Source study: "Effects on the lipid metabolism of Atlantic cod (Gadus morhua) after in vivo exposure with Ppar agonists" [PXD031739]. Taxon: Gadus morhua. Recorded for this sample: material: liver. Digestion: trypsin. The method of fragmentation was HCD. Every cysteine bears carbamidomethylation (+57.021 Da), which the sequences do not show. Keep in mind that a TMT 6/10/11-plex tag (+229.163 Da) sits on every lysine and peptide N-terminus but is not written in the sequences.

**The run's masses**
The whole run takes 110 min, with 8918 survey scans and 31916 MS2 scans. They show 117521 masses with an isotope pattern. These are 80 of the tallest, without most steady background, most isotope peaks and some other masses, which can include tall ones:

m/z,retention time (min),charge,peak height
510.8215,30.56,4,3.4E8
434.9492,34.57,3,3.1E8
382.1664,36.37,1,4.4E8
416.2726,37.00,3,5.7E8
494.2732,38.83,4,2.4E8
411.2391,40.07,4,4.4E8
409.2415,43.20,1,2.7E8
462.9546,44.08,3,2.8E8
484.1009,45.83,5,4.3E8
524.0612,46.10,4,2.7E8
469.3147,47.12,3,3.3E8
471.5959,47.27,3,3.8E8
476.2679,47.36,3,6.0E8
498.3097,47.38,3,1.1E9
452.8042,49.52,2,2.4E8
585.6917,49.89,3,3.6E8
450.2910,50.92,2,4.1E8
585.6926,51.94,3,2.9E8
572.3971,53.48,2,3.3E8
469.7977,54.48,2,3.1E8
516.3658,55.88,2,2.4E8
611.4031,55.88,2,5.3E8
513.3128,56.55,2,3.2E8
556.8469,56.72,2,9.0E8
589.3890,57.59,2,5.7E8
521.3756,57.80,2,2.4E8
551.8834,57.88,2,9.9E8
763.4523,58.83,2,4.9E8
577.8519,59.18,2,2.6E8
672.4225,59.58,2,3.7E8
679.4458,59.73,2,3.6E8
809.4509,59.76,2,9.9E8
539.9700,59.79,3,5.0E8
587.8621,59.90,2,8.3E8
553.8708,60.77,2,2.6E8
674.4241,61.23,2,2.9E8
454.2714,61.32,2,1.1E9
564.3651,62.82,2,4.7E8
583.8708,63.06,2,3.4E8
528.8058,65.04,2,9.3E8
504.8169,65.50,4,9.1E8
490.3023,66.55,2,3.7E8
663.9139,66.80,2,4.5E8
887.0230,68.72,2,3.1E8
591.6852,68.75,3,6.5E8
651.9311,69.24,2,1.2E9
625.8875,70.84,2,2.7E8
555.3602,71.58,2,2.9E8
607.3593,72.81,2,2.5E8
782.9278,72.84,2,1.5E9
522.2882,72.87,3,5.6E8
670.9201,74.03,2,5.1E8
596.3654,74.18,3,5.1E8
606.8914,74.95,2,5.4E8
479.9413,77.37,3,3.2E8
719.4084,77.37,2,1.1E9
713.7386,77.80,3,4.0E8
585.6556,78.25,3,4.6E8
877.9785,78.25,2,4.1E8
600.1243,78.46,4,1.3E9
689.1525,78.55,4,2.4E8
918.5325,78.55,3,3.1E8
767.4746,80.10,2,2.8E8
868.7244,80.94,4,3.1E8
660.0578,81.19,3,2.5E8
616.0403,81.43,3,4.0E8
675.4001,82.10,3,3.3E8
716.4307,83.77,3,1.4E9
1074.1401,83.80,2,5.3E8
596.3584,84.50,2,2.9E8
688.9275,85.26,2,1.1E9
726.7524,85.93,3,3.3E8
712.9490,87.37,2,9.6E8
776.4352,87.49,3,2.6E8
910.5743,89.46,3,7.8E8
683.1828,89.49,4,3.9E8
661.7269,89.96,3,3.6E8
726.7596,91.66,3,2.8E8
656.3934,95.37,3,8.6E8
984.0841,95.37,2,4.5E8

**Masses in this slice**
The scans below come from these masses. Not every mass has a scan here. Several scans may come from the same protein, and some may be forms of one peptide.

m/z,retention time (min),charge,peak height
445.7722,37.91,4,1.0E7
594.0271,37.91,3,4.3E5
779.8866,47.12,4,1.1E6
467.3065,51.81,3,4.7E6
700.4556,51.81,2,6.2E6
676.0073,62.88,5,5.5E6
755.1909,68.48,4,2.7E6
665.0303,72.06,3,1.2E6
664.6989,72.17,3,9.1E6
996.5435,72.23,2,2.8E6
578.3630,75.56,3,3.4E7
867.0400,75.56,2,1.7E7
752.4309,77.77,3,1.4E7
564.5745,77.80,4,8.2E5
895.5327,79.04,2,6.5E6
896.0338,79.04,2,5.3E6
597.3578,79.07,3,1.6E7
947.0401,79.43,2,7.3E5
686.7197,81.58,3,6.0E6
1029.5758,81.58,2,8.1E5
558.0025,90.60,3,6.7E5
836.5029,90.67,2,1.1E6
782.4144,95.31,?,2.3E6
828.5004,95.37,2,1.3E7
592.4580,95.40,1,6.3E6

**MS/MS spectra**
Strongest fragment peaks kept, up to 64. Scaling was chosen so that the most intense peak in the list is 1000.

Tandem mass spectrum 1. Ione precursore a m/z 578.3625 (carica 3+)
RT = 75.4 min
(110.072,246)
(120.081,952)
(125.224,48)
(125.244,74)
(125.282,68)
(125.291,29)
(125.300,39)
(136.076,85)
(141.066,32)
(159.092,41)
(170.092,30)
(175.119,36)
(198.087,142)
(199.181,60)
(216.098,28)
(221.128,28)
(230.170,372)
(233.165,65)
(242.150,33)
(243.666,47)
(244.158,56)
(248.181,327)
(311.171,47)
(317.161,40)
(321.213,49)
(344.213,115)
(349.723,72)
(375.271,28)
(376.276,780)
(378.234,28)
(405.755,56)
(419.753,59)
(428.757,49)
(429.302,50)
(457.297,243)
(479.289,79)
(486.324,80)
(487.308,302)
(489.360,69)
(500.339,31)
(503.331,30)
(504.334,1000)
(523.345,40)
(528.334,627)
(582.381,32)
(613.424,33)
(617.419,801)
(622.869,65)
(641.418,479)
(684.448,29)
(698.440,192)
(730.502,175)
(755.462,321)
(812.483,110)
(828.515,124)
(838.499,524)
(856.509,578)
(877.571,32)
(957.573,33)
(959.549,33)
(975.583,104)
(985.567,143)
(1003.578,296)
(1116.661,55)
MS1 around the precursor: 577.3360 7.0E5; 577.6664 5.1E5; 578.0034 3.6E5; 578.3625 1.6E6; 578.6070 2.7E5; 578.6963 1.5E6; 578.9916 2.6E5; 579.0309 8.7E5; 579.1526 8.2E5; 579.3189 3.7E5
Interpretation: NLALGGTFIIQK
How sure: very strong, 99%
Other contenders: none found
Protein: DUF1907 domain-containing protein (A0A8C5B679)
Fragment ions: 120.081 is imm F, 198.087 is int GGT-H2O, 216.098 is int GGT, 230.170 is tag ion, 242.150 is int IQ, 244.158 is y2-NH3++, 344.213 is b1+, 376.276 is y1+, 429.302 is a2+, 457.297 is b2+, 486.324 is y2-H2O+, 487.308 is y2-NH3+, 500.339 is a3+, 504.334 is y2+, 528.334 is b3+, 613.424 is a4+, 617.419 is y3+, 641.418 is b4+, 698.440 is b5+, 730.502 is y4+, 755.462 is b6+, 828.515 is a7+, 838.499 is b7-H2O+, 856.509 is b7+, 877.571 is y5+, 975.583 is a8+, 985.567 is b8-H2O+, 1003.578 is b8+, 1116.661 is b9+

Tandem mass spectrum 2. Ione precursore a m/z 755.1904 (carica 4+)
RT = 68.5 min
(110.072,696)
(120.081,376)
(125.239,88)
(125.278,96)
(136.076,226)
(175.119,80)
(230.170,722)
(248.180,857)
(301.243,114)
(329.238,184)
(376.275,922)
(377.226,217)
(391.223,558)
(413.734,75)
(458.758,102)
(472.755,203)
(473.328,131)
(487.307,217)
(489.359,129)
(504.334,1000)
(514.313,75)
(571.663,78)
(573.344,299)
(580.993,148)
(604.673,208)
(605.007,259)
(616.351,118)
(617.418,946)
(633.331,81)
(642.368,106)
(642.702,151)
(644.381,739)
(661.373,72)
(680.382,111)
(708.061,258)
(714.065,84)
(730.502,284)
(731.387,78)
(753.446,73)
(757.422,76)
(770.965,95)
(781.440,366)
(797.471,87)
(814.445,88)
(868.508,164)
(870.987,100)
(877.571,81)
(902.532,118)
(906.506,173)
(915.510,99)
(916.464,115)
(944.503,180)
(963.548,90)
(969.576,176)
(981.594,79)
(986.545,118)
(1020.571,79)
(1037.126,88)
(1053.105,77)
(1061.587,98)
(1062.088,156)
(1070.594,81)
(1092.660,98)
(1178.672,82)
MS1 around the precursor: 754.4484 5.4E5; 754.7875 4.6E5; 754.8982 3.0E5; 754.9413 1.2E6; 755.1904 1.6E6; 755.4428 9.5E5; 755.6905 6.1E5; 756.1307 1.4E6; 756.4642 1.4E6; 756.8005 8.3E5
Interpretation: TLEAHYPDKNLALGGTFIIQK at M+1
How sure: very strong, 99%
Other contenders: none found
Protein: DUF1907 domain-containing protein (A0A8C5B679)
Fragment ions: 110.072 is imm H, 120.081 is imm F, 136.076 is imm Y, 230.170 is tag ion, 376.275 is y1+, 391.223 is b5++, 472.755 is b6++, 487.307 is y2-NH3+, 504.334 is y2+, 573.344 is b3+, 580.993 is b11+++, 604.673 is b12+++, 605.007 is b12+++ M+1, 617.418 is y3+, 642.368 is b13+++, 642.702 is b13+++ M+1, 644.381 is b4+, 661.373 is b14+++, 680.382 is b15+++, 714.065 is b16+++, 730.502 is y4+, 753.446 is a5+, 757.422 is b9++, 781.440 is b5+, 797.471 is int PDKNL, 814.445 is b10++, 868.508 is int PDKNLA, 870.987 is b11++, 877.571 is y5+, 906.506 is b12++, 944.503 is b6+, 1037.126 is y15++, 1061.587 is b16-H2O++, 1062.088 is b16-NH3++, 1070.594 is b16++, 1092.660 is y8+, 1178.672 is y17-NH3++

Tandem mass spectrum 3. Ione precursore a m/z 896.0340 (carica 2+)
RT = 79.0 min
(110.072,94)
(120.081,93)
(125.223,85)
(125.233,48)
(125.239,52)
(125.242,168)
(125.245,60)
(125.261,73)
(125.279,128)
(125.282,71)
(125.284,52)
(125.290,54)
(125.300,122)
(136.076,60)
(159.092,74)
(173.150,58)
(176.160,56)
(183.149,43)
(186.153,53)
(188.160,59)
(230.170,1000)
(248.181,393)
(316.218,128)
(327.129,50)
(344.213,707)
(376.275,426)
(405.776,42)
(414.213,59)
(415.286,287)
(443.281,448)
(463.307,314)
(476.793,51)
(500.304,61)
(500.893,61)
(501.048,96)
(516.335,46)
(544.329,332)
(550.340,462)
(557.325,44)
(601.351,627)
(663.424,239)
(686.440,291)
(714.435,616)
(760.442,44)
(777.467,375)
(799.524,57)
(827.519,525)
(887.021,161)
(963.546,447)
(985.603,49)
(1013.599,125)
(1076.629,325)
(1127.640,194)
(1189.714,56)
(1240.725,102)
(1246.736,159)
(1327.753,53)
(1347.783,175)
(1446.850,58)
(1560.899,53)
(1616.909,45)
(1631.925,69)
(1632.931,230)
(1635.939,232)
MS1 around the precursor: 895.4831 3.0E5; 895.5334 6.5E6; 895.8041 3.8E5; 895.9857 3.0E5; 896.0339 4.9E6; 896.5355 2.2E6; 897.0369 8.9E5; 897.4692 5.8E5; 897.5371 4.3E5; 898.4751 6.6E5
Interpretation: NVTGILWNLSSK at M+1
How sure: very strong, 99%
Other contenders: none found
Protein: Plakophilin 3b (A0A8C4Z339)
Fragment ions: 159.092 is imm W, 230.170 is tag ion, 316.218 is a1+, 344.213 is b1+, 376.275 is y1+, 414.213 is int LWN, 415.286 is a2+, 443.281 is b2+, 463.307 is y2+, 516.335 is a3+, 544.329 is b3+, 550.340 is y3+, 601.351 is b4+, 663.424 is y4+, 686.440 is a5+, 714.435 is b5+, 760.442 is y5-NH3+, 777.467 is y5+, 799.524 is a6+, 827.519 is b6+, 887.021 is p-NH3++, 963.546 is y6+, 985.603 is a7+, 1013.599 is b7+, 1076.629 is y7+, 1127.640 is b8+, 1189.714 is y8+, 1240.725 is b9+, 1246.736 is y9+, 1327.753 is b10+, 1347.783 is y10+, 1446.850 is y11+

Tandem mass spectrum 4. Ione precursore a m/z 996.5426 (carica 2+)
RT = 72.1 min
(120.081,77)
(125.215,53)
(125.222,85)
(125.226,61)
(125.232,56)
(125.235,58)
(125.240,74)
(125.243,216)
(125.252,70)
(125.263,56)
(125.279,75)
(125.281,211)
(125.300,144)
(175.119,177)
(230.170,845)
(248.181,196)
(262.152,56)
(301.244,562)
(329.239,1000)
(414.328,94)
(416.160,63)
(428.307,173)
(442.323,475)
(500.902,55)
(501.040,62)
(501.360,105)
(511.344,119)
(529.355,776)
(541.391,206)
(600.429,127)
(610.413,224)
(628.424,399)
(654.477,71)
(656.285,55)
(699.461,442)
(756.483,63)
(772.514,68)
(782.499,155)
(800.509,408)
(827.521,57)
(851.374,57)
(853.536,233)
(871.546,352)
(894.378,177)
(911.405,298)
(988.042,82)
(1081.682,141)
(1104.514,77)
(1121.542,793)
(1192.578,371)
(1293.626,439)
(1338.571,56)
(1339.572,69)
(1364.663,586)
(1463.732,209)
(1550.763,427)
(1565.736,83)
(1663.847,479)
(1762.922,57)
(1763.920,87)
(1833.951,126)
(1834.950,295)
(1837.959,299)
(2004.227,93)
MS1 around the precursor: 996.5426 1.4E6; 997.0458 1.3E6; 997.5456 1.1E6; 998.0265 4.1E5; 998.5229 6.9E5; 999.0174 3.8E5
Interpretation: VLSVATAPLPSACFSSR
How sure: very strong, 99%
Other contenders: none found
Protein: Plakophilin 3b (A0A8C4Z339)
Fragment ions: 120.081 is imm F, 175.119 is y1+, 230.170 is tag ion, 262.152 is y2+, 301.244 is a1+, 329.239 is b1+, 414.328 is a2+, 416.160 is int PSAC, 442.323 is b2+, 501.360 is a3+, 511.344 is b3-H2O+, 529.355 is b3+, 600.429 is a4+, 610.413 is b4-H2O+, 628.424 is b4+, 656.285 is y5+, 699.461 is b5+, 772.514 is a6+, 782.499 is b6-H2O+, 800.509 is b6+, 853.536 is b7-H2O+, 871.546 is b7+, 894.378 is y8-NH3+, 911.405 is y8+, 1081.682 is b9+, 1104.514 is y10-NH3+, 1121.542 is y10+, 1192.578 is y11+, 1293.626 is y12+, 1364.663 is y13+, 1463.732 is y14+, 1550.763 is y15+, 1663.847 is y16+

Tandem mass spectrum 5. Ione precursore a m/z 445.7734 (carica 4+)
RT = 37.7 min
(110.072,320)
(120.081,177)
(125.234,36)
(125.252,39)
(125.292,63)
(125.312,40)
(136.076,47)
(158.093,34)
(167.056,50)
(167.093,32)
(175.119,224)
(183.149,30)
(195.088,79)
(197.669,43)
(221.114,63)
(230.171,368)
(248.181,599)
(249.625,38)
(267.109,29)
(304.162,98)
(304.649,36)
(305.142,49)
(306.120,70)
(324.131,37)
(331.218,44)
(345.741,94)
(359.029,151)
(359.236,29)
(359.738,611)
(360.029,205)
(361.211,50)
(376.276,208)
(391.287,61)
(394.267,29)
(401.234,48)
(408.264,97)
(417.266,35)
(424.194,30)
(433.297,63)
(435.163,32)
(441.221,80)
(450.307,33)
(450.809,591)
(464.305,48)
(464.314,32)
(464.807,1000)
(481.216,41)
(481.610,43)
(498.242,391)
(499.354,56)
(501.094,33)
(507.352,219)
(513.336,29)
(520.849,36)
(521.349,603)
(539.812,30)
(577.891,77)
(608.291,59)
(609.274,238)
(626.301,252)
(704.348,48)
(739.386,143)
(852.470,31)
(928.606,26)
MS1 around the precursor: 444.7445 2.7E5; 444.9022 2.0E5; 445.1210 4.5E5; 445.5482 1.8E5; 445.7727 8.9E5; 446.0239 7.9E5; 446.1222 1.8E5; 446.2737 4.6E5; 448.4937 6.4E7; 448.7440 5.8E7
Interpretation: MKPILLQGHER
How sure: very strong, 99%
Other contenders: none found
Protein: Eukaryotic translation initiation factor 3 subunit I (EIF3I, A0A8C4Z0L6)
Fragment ions: 110.072 is imm H, 158.093 is y1-NH3+, 167.093 is int GH-CO, 175.119 is y1+, 195.088 is int GH, 221.114 is y3++, 230.171 is tag ion, 249.625 is y4++, 267.109 is int HE, 304.162 is y2+, 304.649 is y5-H2O++, 305.142 is y5-NH3++, 306.120 is int GHE-H2O, 324.131 is int GHE, 359.738 is b2++, 361.211 is b1+, 408.264 is b3++, 424.194 is y3-NH3+, 441.221 is y3+, 464.807 is b4++, 481.216 is y4-NH3+, 498.242 is y4+, 521.349 is b5++, 577.891 is b6++, 608.291 is y5-H2O+, 609.274 is y5-NH3+, 626.301 is y5+, 739.386 is y6+, 852.470 is y7+, 928.606 is b4+

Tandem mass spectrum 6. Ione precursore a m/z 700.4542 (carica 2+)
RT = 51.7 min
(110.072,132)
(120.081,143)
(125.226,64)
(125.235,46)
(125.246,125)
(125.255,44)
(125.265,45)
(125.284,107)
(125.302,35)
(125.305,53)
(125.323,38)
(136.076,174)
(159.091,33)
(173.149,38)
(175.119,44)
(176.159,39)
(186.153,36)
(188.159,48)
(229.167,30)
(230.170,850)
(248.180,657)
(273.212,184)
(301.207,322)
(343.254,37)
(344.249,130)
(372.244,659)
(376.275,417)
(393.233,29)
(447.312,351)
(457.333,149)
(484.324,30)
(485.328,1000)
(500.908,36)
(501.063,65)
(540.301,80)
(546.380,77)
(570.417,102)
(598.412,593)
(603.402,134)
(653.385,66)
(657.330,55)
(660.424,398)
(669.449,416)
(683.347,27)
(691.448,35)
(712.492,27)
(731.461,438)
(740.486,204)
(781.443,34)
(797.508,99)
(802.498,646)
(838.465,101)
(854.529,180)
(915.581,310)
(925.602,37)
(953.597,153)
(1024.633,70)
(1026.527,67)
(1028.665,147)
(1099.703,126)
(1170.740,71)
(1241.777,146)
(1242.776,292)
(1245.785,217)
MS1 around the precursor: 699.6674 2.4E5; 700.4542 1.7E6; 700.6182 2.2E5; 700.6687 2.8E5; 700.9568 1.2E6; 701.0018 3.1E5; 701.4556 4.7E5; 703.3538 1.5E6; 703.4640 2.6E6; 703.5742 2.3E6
Interpretation: AALIAAGGVAK
How sure: very strong, 99%
Other contenders: none found
Protein: Plakophilin 3b (A0A8C4Z339)
Fragment ions: 230.170 is tag ion, 273.212 is a1+, 301.207 is b1+, 344.249 is a2+, 372.244 is b2+, 376.275 is y1+, 447.312 is y2+, 457.333 is a3+, 485.328 is b3+, 546.380 is y3+, 570.417 is a4+, 598.412 is b4+, 603.402 is y4+, 660.424 is y5+, 669.449 is b5+, 691.448 is p-H2O++, 712.492 is a6+, 731.461 is y6+, 740.486 is b6+, 797.508 is b7+, 802.498 is y7+, 854.529 is b8+, 915.581 is y8+, 925.602 is a9+, 953.597 is b9+, 1024.633 is b10+, 1028.665 is y9+, 1099.703 is y10+

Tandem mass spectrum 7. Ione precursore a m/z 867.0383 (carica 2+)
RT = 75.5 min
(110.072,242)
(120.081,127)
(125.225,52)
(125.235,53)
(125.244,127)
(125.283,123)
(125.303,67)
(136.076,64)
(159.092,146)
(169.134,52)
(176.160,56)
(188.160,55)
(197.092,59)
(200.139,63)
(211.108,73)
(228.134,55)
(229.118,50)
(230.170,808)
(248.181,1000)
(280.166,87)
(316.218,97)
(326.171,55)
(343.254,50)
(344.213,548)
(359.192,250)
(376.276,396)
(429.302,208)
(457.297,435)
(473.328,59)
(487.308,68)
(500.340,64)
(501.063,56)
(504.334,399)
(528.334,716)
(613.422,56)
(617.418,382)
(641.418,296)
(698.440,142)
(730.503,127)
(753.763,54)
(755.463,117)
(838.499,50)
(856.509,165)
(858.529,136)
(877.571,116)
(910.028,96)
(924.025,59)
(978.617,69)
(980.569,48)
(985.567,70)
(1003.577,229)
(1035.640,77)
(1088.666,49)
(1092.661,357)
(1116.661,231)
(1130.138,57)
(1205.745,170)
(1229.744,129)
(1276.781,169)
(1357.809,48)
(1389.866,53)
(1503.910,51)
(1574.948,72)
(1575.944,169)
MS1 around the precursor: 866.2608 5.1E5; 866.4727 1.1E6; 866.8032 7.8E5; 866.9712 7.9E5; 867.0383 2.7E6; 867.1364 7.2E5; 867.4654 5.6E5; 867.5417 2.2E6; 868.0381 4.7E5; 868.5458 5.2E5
The same neutral mass as scan 1, at another charge and at about the same time. Recurring here: scan 1's b7+, b8+, b9+, y1+, y2+, y3+, y4+ and y5+.
Interpretation: NLALGGTFIIQK
How sure: very strong, 99%
Other contenders: none found
Protein: DUF1907 domain-containing protein (A0A8C5B679)
Fragment ions: 120.081 is imm F, 228.134 is int LGG, 230.170 is tag ion, 316.218 is a1+, 344.213 is b1+, 376.276 is y1+, 429.302 is a2+, 457.297 is b2+, 487.308 is y2-NH3+, 500.340 is a3+, 504.334 is y2+, 528.334 is b3+, 613.422 is a4+, 617.418 is y3+, 641.418 is b4+, 698.440 is b5+, 730.503 is y4+, 755.463 is b6+, 838.499 is b7-H2O+, 856.509 is b7+, 858.529 is p-NH3++, 877.571 is y5+, 978.617 is y6+, 985.567 is b8-H2O+, 1003.577 is b8+, 1035.640 is y7+, 1088.666 is a9+, 1092.661 is y8+, 1116.661 is b9+, 1205.745 is y9+, 1229.744 is b10+, 1276.781 is y10+, 1357.809 is b11+, 1389.866 is y11+

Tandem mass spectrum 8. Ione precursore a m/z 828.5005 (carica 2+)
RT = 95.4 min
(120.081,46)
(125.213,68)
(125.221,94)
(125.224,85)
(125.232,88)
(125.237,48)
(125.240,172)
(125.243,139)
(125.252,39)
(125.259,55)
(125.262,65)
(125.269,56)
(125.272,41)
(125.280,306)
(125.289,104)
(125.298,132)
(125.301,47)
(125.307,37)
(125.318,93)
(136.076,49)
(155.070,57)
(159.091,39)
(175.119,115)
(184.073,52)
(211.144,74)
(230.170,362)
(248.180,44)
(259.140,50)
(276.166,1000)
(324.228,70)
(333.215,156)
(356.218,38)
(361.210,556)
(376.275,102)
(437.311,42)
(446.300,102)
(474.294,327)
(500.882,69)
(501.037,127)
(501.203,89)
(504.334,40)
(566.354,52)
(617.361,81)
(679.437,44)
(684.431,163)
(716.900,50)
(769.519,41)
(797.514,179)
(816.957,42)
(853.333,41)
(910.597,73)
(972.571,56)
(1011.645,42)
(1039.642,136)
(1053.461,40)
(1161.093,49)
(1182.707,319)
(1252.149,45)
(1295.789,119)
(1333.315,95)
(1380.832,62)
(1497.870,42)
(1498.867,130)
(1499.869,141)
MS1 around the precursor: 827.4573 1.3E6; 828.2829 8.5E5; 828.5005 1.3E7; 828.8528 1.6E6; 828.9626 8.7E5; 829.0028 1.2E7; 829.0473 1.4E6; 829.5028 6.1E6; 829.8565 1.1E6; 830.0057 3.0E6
Interpretation: MLPLLLELLDTR
How sure: very strong, 99%
Other contenders: none found
Protein: Plakophilin 3b (A0A8C4Z339)
Fragment ions: 175.119 is y1+, 211.144 is int LP, 230.170 is tag ion, 259.140 is y2-NH3+, 276.166 is y2+, 324.228 is int LPL, 333.215 is a1+, 356.218 is int LLE, 361.210 is b1+, 437.311 is int LPLL, 446.300 is a2+, 474.294 is b2+, 566.354 is int PLLLE, 617.361 is y5+, 679.437 is int PLLLEL, 684.431 is b4+, 769.519 is a5+, 797.514 is b5+, 910.597 is b6+, 972.571 is y8+, 1011.645 is a7+, 1039.642 is b7+, 1182.707 is y10+, 1295.789 is y11+, 1380.832 is b10+

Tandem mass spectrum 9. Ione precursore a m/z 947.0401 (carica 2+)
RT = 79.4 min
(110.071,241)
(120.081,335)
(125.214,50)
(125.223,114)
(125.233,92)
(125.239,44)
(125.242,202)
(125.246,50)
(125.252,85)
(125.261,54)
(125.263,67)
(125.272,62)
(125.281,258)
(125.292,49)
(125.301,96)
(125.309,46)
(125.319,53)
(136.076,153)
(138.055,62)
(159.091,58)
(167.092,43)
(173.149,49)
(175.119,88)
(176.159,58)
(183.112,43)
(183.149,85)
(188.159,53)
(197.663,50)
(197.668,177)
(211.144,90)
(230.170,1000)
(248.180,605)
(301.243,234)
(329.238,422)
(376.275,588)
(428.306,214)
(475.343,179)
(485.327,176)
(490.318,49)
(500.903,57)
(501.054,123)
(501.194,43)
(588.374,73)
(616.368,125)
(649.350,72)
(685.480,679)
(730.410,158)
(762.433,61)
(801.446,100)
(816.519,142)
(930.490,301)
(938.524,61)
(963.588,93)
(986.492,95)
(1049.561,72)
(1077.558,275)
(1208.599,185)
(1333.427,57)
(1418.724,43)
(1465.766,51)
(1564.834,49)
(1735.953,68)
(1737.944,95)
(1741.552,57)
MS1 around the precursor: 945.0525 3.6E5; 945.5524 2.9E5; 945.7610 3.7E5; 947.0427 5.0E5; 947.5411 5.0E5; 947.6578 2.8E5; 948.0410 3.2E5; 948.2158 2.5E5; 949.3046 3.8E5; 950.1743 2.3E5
Interpretation: VVGMNAEFMPLVK
How sure: very strong, 99%
Other contenders: none found
Protein: DUF1907 domain-containing protein (A0A8C5B679)
Fragment ions: 120.081 is imm F, 183.149 is int PL-CO, 211.144 is int PL, 230.170 is tag ion, 301.243 is a1+, 329.238 is b1+, 376.275 is y1+, 428.306 is b2+, 475.343 is y2+, 485.327 is b3+, 588.374 is a4+, 616.368 is b4+, 685.480 is y4+, 730.410 is b5+, 801.446 is b6+, 816.519 is y5+, 930.490 is b7+, 938.524 is p-NH3++, 963.588 is y6+, 1049.561 is a8+, 1077.558 is b8+, 1208.599 is b9+, 1418.724 is b11+, 1465.766 is y11+, 1564.834 is y12+

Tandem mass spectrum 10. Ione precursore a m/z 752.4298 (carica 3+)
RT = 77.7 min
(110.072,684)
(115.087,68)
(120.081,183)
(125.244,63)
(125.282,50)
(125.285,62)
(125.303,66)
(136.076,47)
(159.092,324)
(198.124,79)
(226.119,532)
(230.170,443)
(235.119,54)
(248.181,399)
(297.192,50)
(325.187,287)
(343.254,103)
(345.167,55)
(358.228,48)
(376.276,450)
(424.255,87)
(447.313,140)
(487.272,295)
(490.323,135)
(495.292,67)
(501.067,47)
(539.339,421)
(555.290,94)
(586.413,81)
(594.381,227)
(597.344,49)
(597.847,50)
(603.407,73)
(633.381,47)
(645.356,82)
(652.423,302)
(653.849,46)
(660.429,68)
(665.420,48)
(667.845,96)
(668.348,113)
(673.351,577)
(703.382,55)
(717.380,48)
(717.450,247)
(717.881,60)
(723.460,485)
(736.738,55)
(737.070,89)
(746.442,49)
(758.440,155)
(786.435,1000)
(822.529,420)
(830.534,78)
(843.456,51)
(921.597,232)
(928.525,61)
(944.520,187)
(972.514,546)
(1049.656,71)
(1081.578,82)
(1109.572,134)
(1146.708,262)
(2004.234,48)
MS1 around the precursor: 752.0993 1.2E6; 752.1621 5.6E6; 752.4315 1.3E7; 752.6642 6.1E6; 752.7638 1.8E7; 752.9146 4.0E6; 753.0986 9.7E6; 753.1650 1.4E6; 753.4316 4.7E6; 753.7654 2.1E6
Interpretation: GAEWLWHPQVVALYK
How sure: very strong, 99%
Other contenders: none found
Protein: Plakophilin 3b (A0A8C4Z339)
Fragment ions: 110.072 is imm H, 136.076 is imm Y, 159.092 is imm W, 198.124 is int PQ-CO, 226.119 is int PQ, 230.170 is tag ion, 235.119 is int HP, 325.187 is int PQV, 358.228 is b2+, 376.276 is y1+, 424.255 is int PQVV, 487.272 is b3+, 495.292 is int PQVVA, 539.339 is y2+, 555.290 is b7++, 645.356 is a4+, 652.423 is y3+, 667.845 is b9++, 668.348 is b9++ M+1, 673.351 is b4+, 717.380 is b10++, 717.881 is b10++ M+1, 723.460 is y4+, 758.440 is a5+, 786.435 is b5+, 822.529 is y5+, 921.597 is y6+, 944.520 is a6+, 972.514 is b6+, 1049.656 is y7+, 1081.578 is a7+, 1109.572 is b7+, 1146.708 is y8+

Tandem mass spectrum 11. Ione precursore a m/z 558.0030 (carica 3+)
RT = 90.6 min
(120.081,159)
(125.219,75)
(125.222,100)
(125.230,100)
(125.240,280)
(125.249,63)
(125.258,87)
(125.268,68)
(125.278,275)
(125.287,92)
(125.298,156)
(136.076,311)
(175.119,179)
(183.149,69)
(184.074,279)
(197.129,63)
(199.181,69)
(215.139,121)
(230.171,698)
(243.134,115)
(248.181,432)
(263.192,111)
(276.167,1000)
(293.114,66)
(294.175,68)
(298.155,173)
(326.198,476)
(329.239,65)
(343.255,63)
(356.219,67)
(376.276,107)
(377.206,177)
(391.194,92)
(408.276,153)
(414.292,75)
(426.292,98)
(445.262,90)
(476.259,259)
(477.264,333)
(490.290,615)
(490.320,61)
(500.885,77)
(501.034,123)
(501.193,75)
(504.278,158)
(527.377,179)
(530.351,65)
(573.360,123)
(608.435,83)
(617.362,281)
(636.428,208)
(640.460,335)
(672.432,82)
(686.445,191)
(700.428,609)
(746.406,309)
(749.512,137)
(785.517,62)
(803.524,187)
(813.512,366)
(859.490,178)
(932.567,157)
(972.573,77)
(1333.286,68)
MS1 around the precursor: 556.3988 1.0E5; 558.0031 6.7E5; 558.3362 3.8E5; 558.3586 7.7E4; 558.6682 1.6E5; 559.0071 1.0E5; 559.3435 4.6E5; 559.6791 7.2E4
Against scan 8, this peptide measures about 16.00 Da heavier. The peaks in common include scan 8's y1+, y2+, y5+ and y8+. Shifted by that mass: scan 8's b1+ to 377.206, b2+ to 490.290, b4+ to 700.428, b5+ to 813.512.
Interpretation: M[Oxidation]LPLLLELLDTR
How sure: very strong, 99%
Other contenders: none found
Protein: Plakophilin 3b (A0A8C4Z339)
Fragment ions: 175.119 is y1+, 230.171 is tag ion, 276.167 is y2+, 356.219 is int LLE, 377.206 is b1+, 391.194 is y3+, 426.292 is b2-CH4SO+, 490.290 is b2+, 504.278 is y4+, 617.362 is y5+, 636.428 is b4-CH4SO+, 672.432 is a4+, 700.428 is b4+, 746.406 is y6+, 749.512 is b5-CH4SO+, 785.517 is a5+, 813.512 is b5+, 859.490 is y7+, 972.573 is y8+

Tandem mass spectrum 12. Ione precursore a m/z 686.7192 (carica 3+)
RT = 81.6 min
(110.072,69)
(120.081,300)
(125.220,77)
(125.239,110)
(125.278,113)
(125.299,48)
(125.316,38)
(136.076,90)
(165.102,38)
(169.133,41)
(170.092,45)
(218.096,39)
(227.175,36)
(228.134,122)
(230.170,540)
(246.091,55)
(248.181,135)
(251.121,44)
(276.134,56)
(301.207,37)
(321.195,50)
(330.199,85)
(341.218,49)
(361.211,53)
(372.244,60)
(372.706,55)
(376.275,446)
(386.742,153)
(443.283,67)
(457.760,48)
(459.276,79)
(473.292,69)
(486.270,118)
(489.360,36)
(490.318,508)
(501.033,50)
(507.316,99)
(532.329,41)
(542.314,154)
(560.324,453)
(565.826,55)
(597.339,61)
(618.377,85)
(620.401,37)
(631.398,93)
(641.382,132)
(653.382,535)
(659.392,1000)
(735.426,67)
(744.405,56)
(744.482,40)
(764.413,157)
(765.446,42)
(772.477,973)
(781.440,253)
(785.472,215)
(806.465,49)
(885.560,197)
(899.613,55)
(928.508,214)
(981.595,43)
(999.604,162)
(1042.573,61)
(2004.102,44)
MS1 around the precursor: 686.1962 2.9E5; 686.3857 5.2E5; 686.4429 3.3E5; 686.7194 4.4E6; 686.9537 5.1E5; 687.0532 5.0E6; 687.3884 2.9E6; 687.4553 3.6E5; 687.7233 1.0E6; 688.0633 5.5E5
Interpretation: AASTVLLNMFQYNK
How sure: very strong, 99%
Other contenders: none found
Protein: Plakophilin 3b (A0A8C4Z339)
Fragment ions: 120.081 is imm F, 136.076 is imm Y, 218.096 is int NM-CO, 227.175 is int LL, 228.134 is int LN, 230.170 is tag ion, 246.091 is int NM, 276.134 is int FQ, 301.207 is b1+, 341.218 is int LLN, 372.244 is b2+, 376.275 is y1+, 459.276 is b3+, 473.292 is y2-NH3+, 490.318 is y2+, 532.329 is a4+, 542.314 is b4-H2O+, 560.324 is b4+, 631.398 is a5+, 641.382 is b5-H2O+, 653.382 is y3+, 659.392 is b5+, 744.482 is a6+, 764.413 is y4-NH3+, 772.477 is b6+, 781.440 is y4+, 885.560 is b7+, 928.508 is y5+, 981.595 is b8-H2O+, 999.604 is b8+

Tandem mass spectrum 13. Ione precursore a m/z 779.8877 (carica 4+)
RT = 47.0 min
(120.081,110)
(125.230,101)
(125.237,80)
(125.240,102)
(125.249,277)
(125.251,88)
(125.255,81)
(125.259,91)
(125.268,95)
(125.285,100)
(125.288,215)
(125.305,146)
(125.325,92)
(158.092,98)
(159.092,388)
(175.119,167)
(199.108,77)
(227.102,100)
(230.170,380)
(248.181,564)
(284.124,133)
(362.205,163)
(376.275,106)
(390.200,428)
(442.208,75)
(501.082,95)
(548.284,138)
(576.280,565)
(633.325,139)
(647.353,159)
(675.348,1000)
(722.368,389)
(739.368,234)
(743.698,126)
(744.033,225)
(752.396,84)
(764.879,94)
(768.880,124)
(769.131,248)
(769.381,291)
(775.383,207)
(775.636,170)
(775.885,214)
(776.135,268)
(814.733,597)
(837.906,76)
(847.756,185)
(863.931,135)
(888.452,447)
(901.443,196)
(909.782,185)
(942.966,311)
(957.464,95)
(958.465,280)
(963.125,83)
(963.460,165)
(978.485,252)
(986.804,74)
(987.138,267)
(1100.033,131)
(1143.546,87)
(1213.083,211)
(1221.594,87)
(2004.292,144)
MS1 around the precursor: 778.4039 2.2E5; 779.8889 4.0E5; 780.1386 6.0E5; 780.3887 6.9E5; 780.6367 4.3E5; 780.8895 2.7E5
Interpretation: CWVPEGWAGTGSRPGTGSRPGTGTVSGGR
How sure: strong, 90%
Other contenders: none found
Protein: Plakophilin 3b (A0A8C4Z339)
Fragment ions: 158.092 is y1-NH3+, 159.092 is imm W, 175.119 is y1+, 199.108 is int PE-CO, 227.102 is int PE, 230.170 is tag ion, 284.124 is int PEG, 362.205 is a1+, 390.200 is b1+, 548.284 is a2+, 576.280 is b2+, 633.325 is y7+, 647.353 is a3+, 675.348 is b3+, 722.368 is y16++, 739.368 is y24+++, 743.698 is b19+++, 744.033 is b19+++ M+1, 775.383 is p-H2O++++, 775.636 is p-NH3++++, 775.885 is p-NH3++++ M+1, 776.135 is p-NH3++++ M+2, 814.733 is y26+++, 863.931 is y19-NH3++, 888.452 is y10+, 901.443 is b5+, 909.782 is y28+++, 942.966 is y21-NH3++, 958.465 is b6+, 978.485 is y22-NH3++, 1100.033 is y24-NH3++, 1213.083 is y26-NH3++, 1221.594 is y26++

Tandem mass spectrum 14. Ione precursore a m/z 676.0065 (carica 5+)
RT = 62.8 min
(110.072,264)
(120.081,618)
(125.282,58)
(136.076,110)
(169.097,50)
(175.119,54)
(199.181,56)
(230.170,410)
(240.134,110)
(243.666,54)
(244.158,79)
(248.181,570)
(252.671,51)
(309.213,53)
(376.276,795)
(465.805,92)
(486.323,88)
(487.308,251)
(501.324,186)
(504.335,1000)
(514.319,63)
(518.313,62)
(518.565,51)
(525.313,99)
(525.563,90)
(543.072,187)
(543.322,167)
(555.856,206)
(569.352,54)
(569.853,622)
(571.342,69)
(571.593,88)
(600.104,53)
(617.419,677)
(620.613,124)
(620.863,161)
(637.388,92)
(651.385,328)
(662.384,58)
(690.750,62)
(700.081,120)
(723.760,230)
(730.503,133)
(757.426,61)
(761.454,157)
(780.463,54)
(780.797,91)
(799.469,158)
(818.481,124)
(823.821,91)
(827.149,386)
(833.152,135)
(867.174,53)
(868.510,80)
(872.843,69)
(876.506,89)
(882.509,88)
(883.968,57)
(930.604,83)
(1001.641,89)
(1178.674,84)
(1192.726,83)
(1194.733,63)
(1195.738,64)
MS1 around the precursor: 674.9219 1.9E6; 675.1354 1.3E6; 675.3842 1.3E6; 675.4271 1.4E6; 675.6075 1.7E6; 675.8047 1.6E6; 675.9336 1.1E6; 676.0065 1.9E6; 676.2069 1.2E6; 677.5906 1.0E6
Interpretation: KTLEAHYPDKNLALGGTFIIQK at M+2
How sure: strong, 95%
Other contenders: KTLEAHYPDKN[Deamidated]LALGGTFIIQK at M+1 (very weak, 5%)
Either deamidation, or the instrument picked a heavier isotope.
Protein: DUF1907 domain-containing protein (A0A8C5B679)
Fragment ions for the leading candidate: 110.072 is imm H, 120.081 is imm F, 136.076 is imm Y, 230.170 is tag ion, 244.158 is y2-NH3++, 252.671 is y2++, 309.213 is y3++, 376.276 is y1+, 465.805 is b4++, 486.323 is y2-H2O+, 487.308 is y2-NH3+, 501.324 is b5++, 504.335 is y2+, 569.853 is b6++, 617.419 is y3+, 651.385 is b7++, 662.384 is b11+++, 700.081 is b12+++, 723.760 is b13+++, 730.503 is y4+, 757.426 is b9++, 761.454 is b14+++, 780.463 is b15+++, 780.797 is b15+++ M+1, 799.469 is b16+++, 833.152 is b17+++, 868.510 is int PDKNLA, 930.604 is b4+, 1001.641 is b5+, 1178.674 is y17-NH3++

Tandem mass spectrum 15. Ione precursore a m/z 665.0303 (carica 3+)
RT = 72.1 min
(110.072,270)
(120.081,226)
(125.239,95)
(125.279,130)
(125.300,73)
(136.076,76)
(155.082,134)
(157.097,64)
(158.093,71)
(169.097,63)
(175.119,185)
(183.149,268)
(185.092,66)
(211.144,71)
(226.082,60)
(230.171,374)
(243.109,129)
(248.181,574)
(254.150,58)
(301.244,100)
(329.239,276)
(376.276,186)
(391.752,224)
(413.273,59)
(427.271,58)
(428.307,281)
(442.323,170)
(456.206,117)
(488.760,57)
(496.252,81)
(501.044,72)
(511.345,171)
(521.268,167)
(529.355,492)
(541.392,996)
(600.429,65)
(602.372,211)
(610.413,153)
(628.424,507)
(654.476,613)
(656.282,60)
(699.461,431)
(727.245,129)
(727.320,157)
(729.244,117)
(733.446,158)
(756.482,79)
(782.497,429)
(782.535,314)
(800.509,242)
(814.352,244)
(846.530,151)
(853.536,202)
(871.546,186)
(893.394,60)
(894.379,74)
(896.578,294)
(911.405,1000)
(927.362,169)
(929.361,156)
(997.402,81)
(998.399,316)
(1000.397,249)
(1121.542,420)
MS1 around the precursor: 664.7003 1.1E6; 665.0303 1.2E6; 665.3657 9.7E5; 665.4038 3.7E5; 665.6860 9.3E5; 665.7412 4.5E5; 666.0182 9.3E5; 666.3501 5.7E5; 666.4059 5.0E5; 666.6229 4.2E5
Interpretation: VLSVATAPLPSACFSSR at M+1
How sure: very strong, 99%
Other contenders: none found
Protein: Plakophilin 3b (A0A8C4Z339)
Fragment ions: 120.081 is imm F, 157.097 is int PS-CO, 158.093 is y1-NH3+, 169.097 is int AP, 175.119 is y1+, 183.149 is int PL-CO, 185.092 is int PS, 211.144 is int PL, 230.171 is tag ion, 301.244 is a1+, 329.239 is b1+, 442.323 is b2+, 456.206 is y8++, 496.252 is y4+, 511.345 is b3-H2O+, 529.355 is b3+, 600.429 is a4+, 610.413 is b4-H2O+, 628.424 is b4+, 656.282 is y5+, 699.461 is b5+, 727.320 is y6+, 782.497 is b6-H2O+, 800.509 is b6+, 814.352 is y7+, 853.536 is b7-H2O+, 871.546 is b7+, 893.394 is y8-H2O+, 894.379 is y8-NH3+, 911.405 is y8+, 1121.542 is y10+

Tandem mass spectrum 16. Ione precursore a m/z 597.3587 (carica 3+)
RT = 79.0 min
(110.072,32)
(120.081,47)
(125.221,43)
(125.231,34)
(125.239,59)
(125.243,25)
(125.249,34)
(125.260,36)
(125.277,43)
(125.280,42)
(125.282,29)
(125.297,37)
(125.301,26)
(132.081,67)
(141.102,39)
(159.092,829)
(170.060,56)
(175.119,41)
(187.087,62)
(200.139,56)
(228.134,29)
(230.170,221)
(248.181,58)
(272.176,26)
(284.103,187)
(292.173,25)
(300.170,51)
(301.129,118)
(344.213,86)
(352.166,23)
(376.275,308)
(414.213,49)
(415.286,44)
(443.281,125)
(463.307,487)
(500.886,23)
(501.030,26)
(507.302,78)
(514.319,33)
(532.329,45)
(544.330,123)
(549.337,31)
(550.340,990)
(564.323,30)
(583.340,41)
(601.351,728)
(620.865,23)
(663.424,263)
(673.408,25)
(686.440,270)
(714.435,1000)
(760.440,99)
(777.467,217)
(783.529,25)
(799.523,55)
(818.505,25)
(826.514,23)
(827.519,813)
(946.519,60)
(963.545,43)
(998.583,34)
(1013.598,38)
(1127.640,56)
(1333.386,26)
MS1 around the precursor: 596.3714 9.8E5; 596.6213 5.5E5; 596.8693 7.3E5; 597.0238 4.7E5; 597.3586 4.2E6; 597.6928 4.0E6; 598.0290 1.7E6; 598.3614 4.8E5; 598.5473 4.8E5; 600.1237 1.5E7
Interpretation: NVTGILWNLSSK
How sure: very strong, 99%
Other contenders: none found
Protein: Plakophilin 3b (A0A8C4Z339)
Fragment ions: 159.092 is imm W, 200.139 is int NL-CO, 228.134 is int NL, 230.170 is tag ion, 272.176 is int LW-CO, 300.170 is int LW, 301.129 is int WN, 344.213 is b1+, 376.275 is y1+, 414.213 is int LWN, 415.286 is a2+, 443.281 is b2+, 463.307 is y2+, 532.329 is y3-H2O+, 544.330 is b3+, 550.340 is y3+, 583.340 is b4-H2O+, 601.351 is b4+, 663.424 is y4+, 686.440 is a5+, 714.435 is b5+, 760.440 is y5-NH3+, 777.467 is y5+, 799.523 is a6+, 827.519 is b6+, 946.519 is y6-NH3+, 963.545 is y6+, 1013.598 is b7+, 1127.640 is b8+

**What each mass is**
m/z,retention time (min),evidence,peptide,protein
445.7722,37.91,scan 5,MKPILLQGHER,EIF3I
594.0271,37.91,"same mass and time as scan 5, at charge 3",MKPILLQGHER,EIF3I
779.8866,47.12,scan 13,CWVPEGWAGTGSRPGTGSRPGTGTVSGGR,Plakophilin 3b (A0A8C4Z339)
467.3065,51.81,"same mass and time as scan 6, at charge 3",AALIAAGGVAK,Plakophilin 3b (A0A8C4Z339)
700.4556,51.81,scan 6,AALIAAGGVAK,Plakophilin 3b (A0A8C4Z339)
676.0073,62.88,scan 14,KTLEAHYPDKNLALGGTFIIQK at M+2,DUF1907 domain-containing protein (A0A8C5B679)
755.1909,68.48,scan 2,TLEAHYPDKNLALGGTFIIQK at M+1,DUF1907 domain-containing protein (A0A8C5B679)
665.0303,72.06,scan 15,VLSVATAPLPSACFSSR at M+1,Plakophilin 3b (A0A8C4Z339)
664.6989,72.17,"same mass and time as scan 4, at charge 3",VLSVATAPLPSACFSSR,Plakophilin 3b (A0A8C4Z339)
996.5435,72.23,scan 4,VLSVATAPLPSACFSSR,Plakophilin 3b (A0A8C4Z339)
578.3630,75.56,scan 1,NLALGGTFIIQK,DUF1907 domain-containing protein (A0A8C5B679)
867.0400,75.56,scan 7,NLALGGTFIIQK,DUF1907 domain-containing protein (A0A8C5B679)
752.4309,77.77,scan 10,GAEWLWHPQVVALYK,Plakophilin 3b (A0A8C4Z339)
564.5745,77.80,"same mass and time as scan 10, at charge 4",GAEWLWHPQVVALYK,Plakophilin 3b (A0A8C4Z339)
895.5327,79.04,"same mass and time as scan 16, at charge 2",NVTGILWNLSSK,Plakophilin 3b (A0A8C4Z339)
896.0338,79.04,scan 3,NVTGILWNLSSK at M+1,Plakophilin 3b (A0A8C4Z339)
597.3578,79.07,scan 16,NVTGILWNLSSK,Plakophilin 3b (A0A8C4Z339)
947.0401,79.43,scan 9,VVGMNAEFMPLVK,DUF1907 domain-containing protein (A0A8C5B679)
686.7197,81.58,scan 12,AASTVLLNMFQYNK,Plakophilin 3b (A0A8C4Z339)
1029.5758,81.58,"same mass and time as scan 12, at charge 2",AASTVLLNMFQYNK,Plakophilin 3b (A0A8C4Z339)
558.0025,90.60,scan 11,M[Oxidation]LPLLLELLDTR,Plakophilin 3b (A0A8C4Z339)
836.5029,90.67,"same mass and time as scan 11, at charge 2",M[Oxidation]LPLLLELLDTR,Plakophilin 3b (A0A8C4Z339)
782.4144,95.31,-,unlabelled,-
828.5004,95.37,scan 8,MLPLLLELLDTR,Plakophilin 3b (A0A8C4Z339)
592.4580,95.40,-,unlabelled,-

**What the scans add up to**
- Scans 1, 2, 7, 9 and 14: 4 peptides of DUF1907 domain-containing protein (A0A8C5B679). These scans cover residues 177-189 and 263-284 of its 388 residues.
- Scans 3, 4, 6, 8, 10, 11, 12, 13, 15 and 16: 7 peptides of Plakophilin 3b (A0A8C4Z339). These scans cover residues 49-65, 219-247, 382-392, 407-418, 581-595, 639-650 and 750-763 of its 783 residues.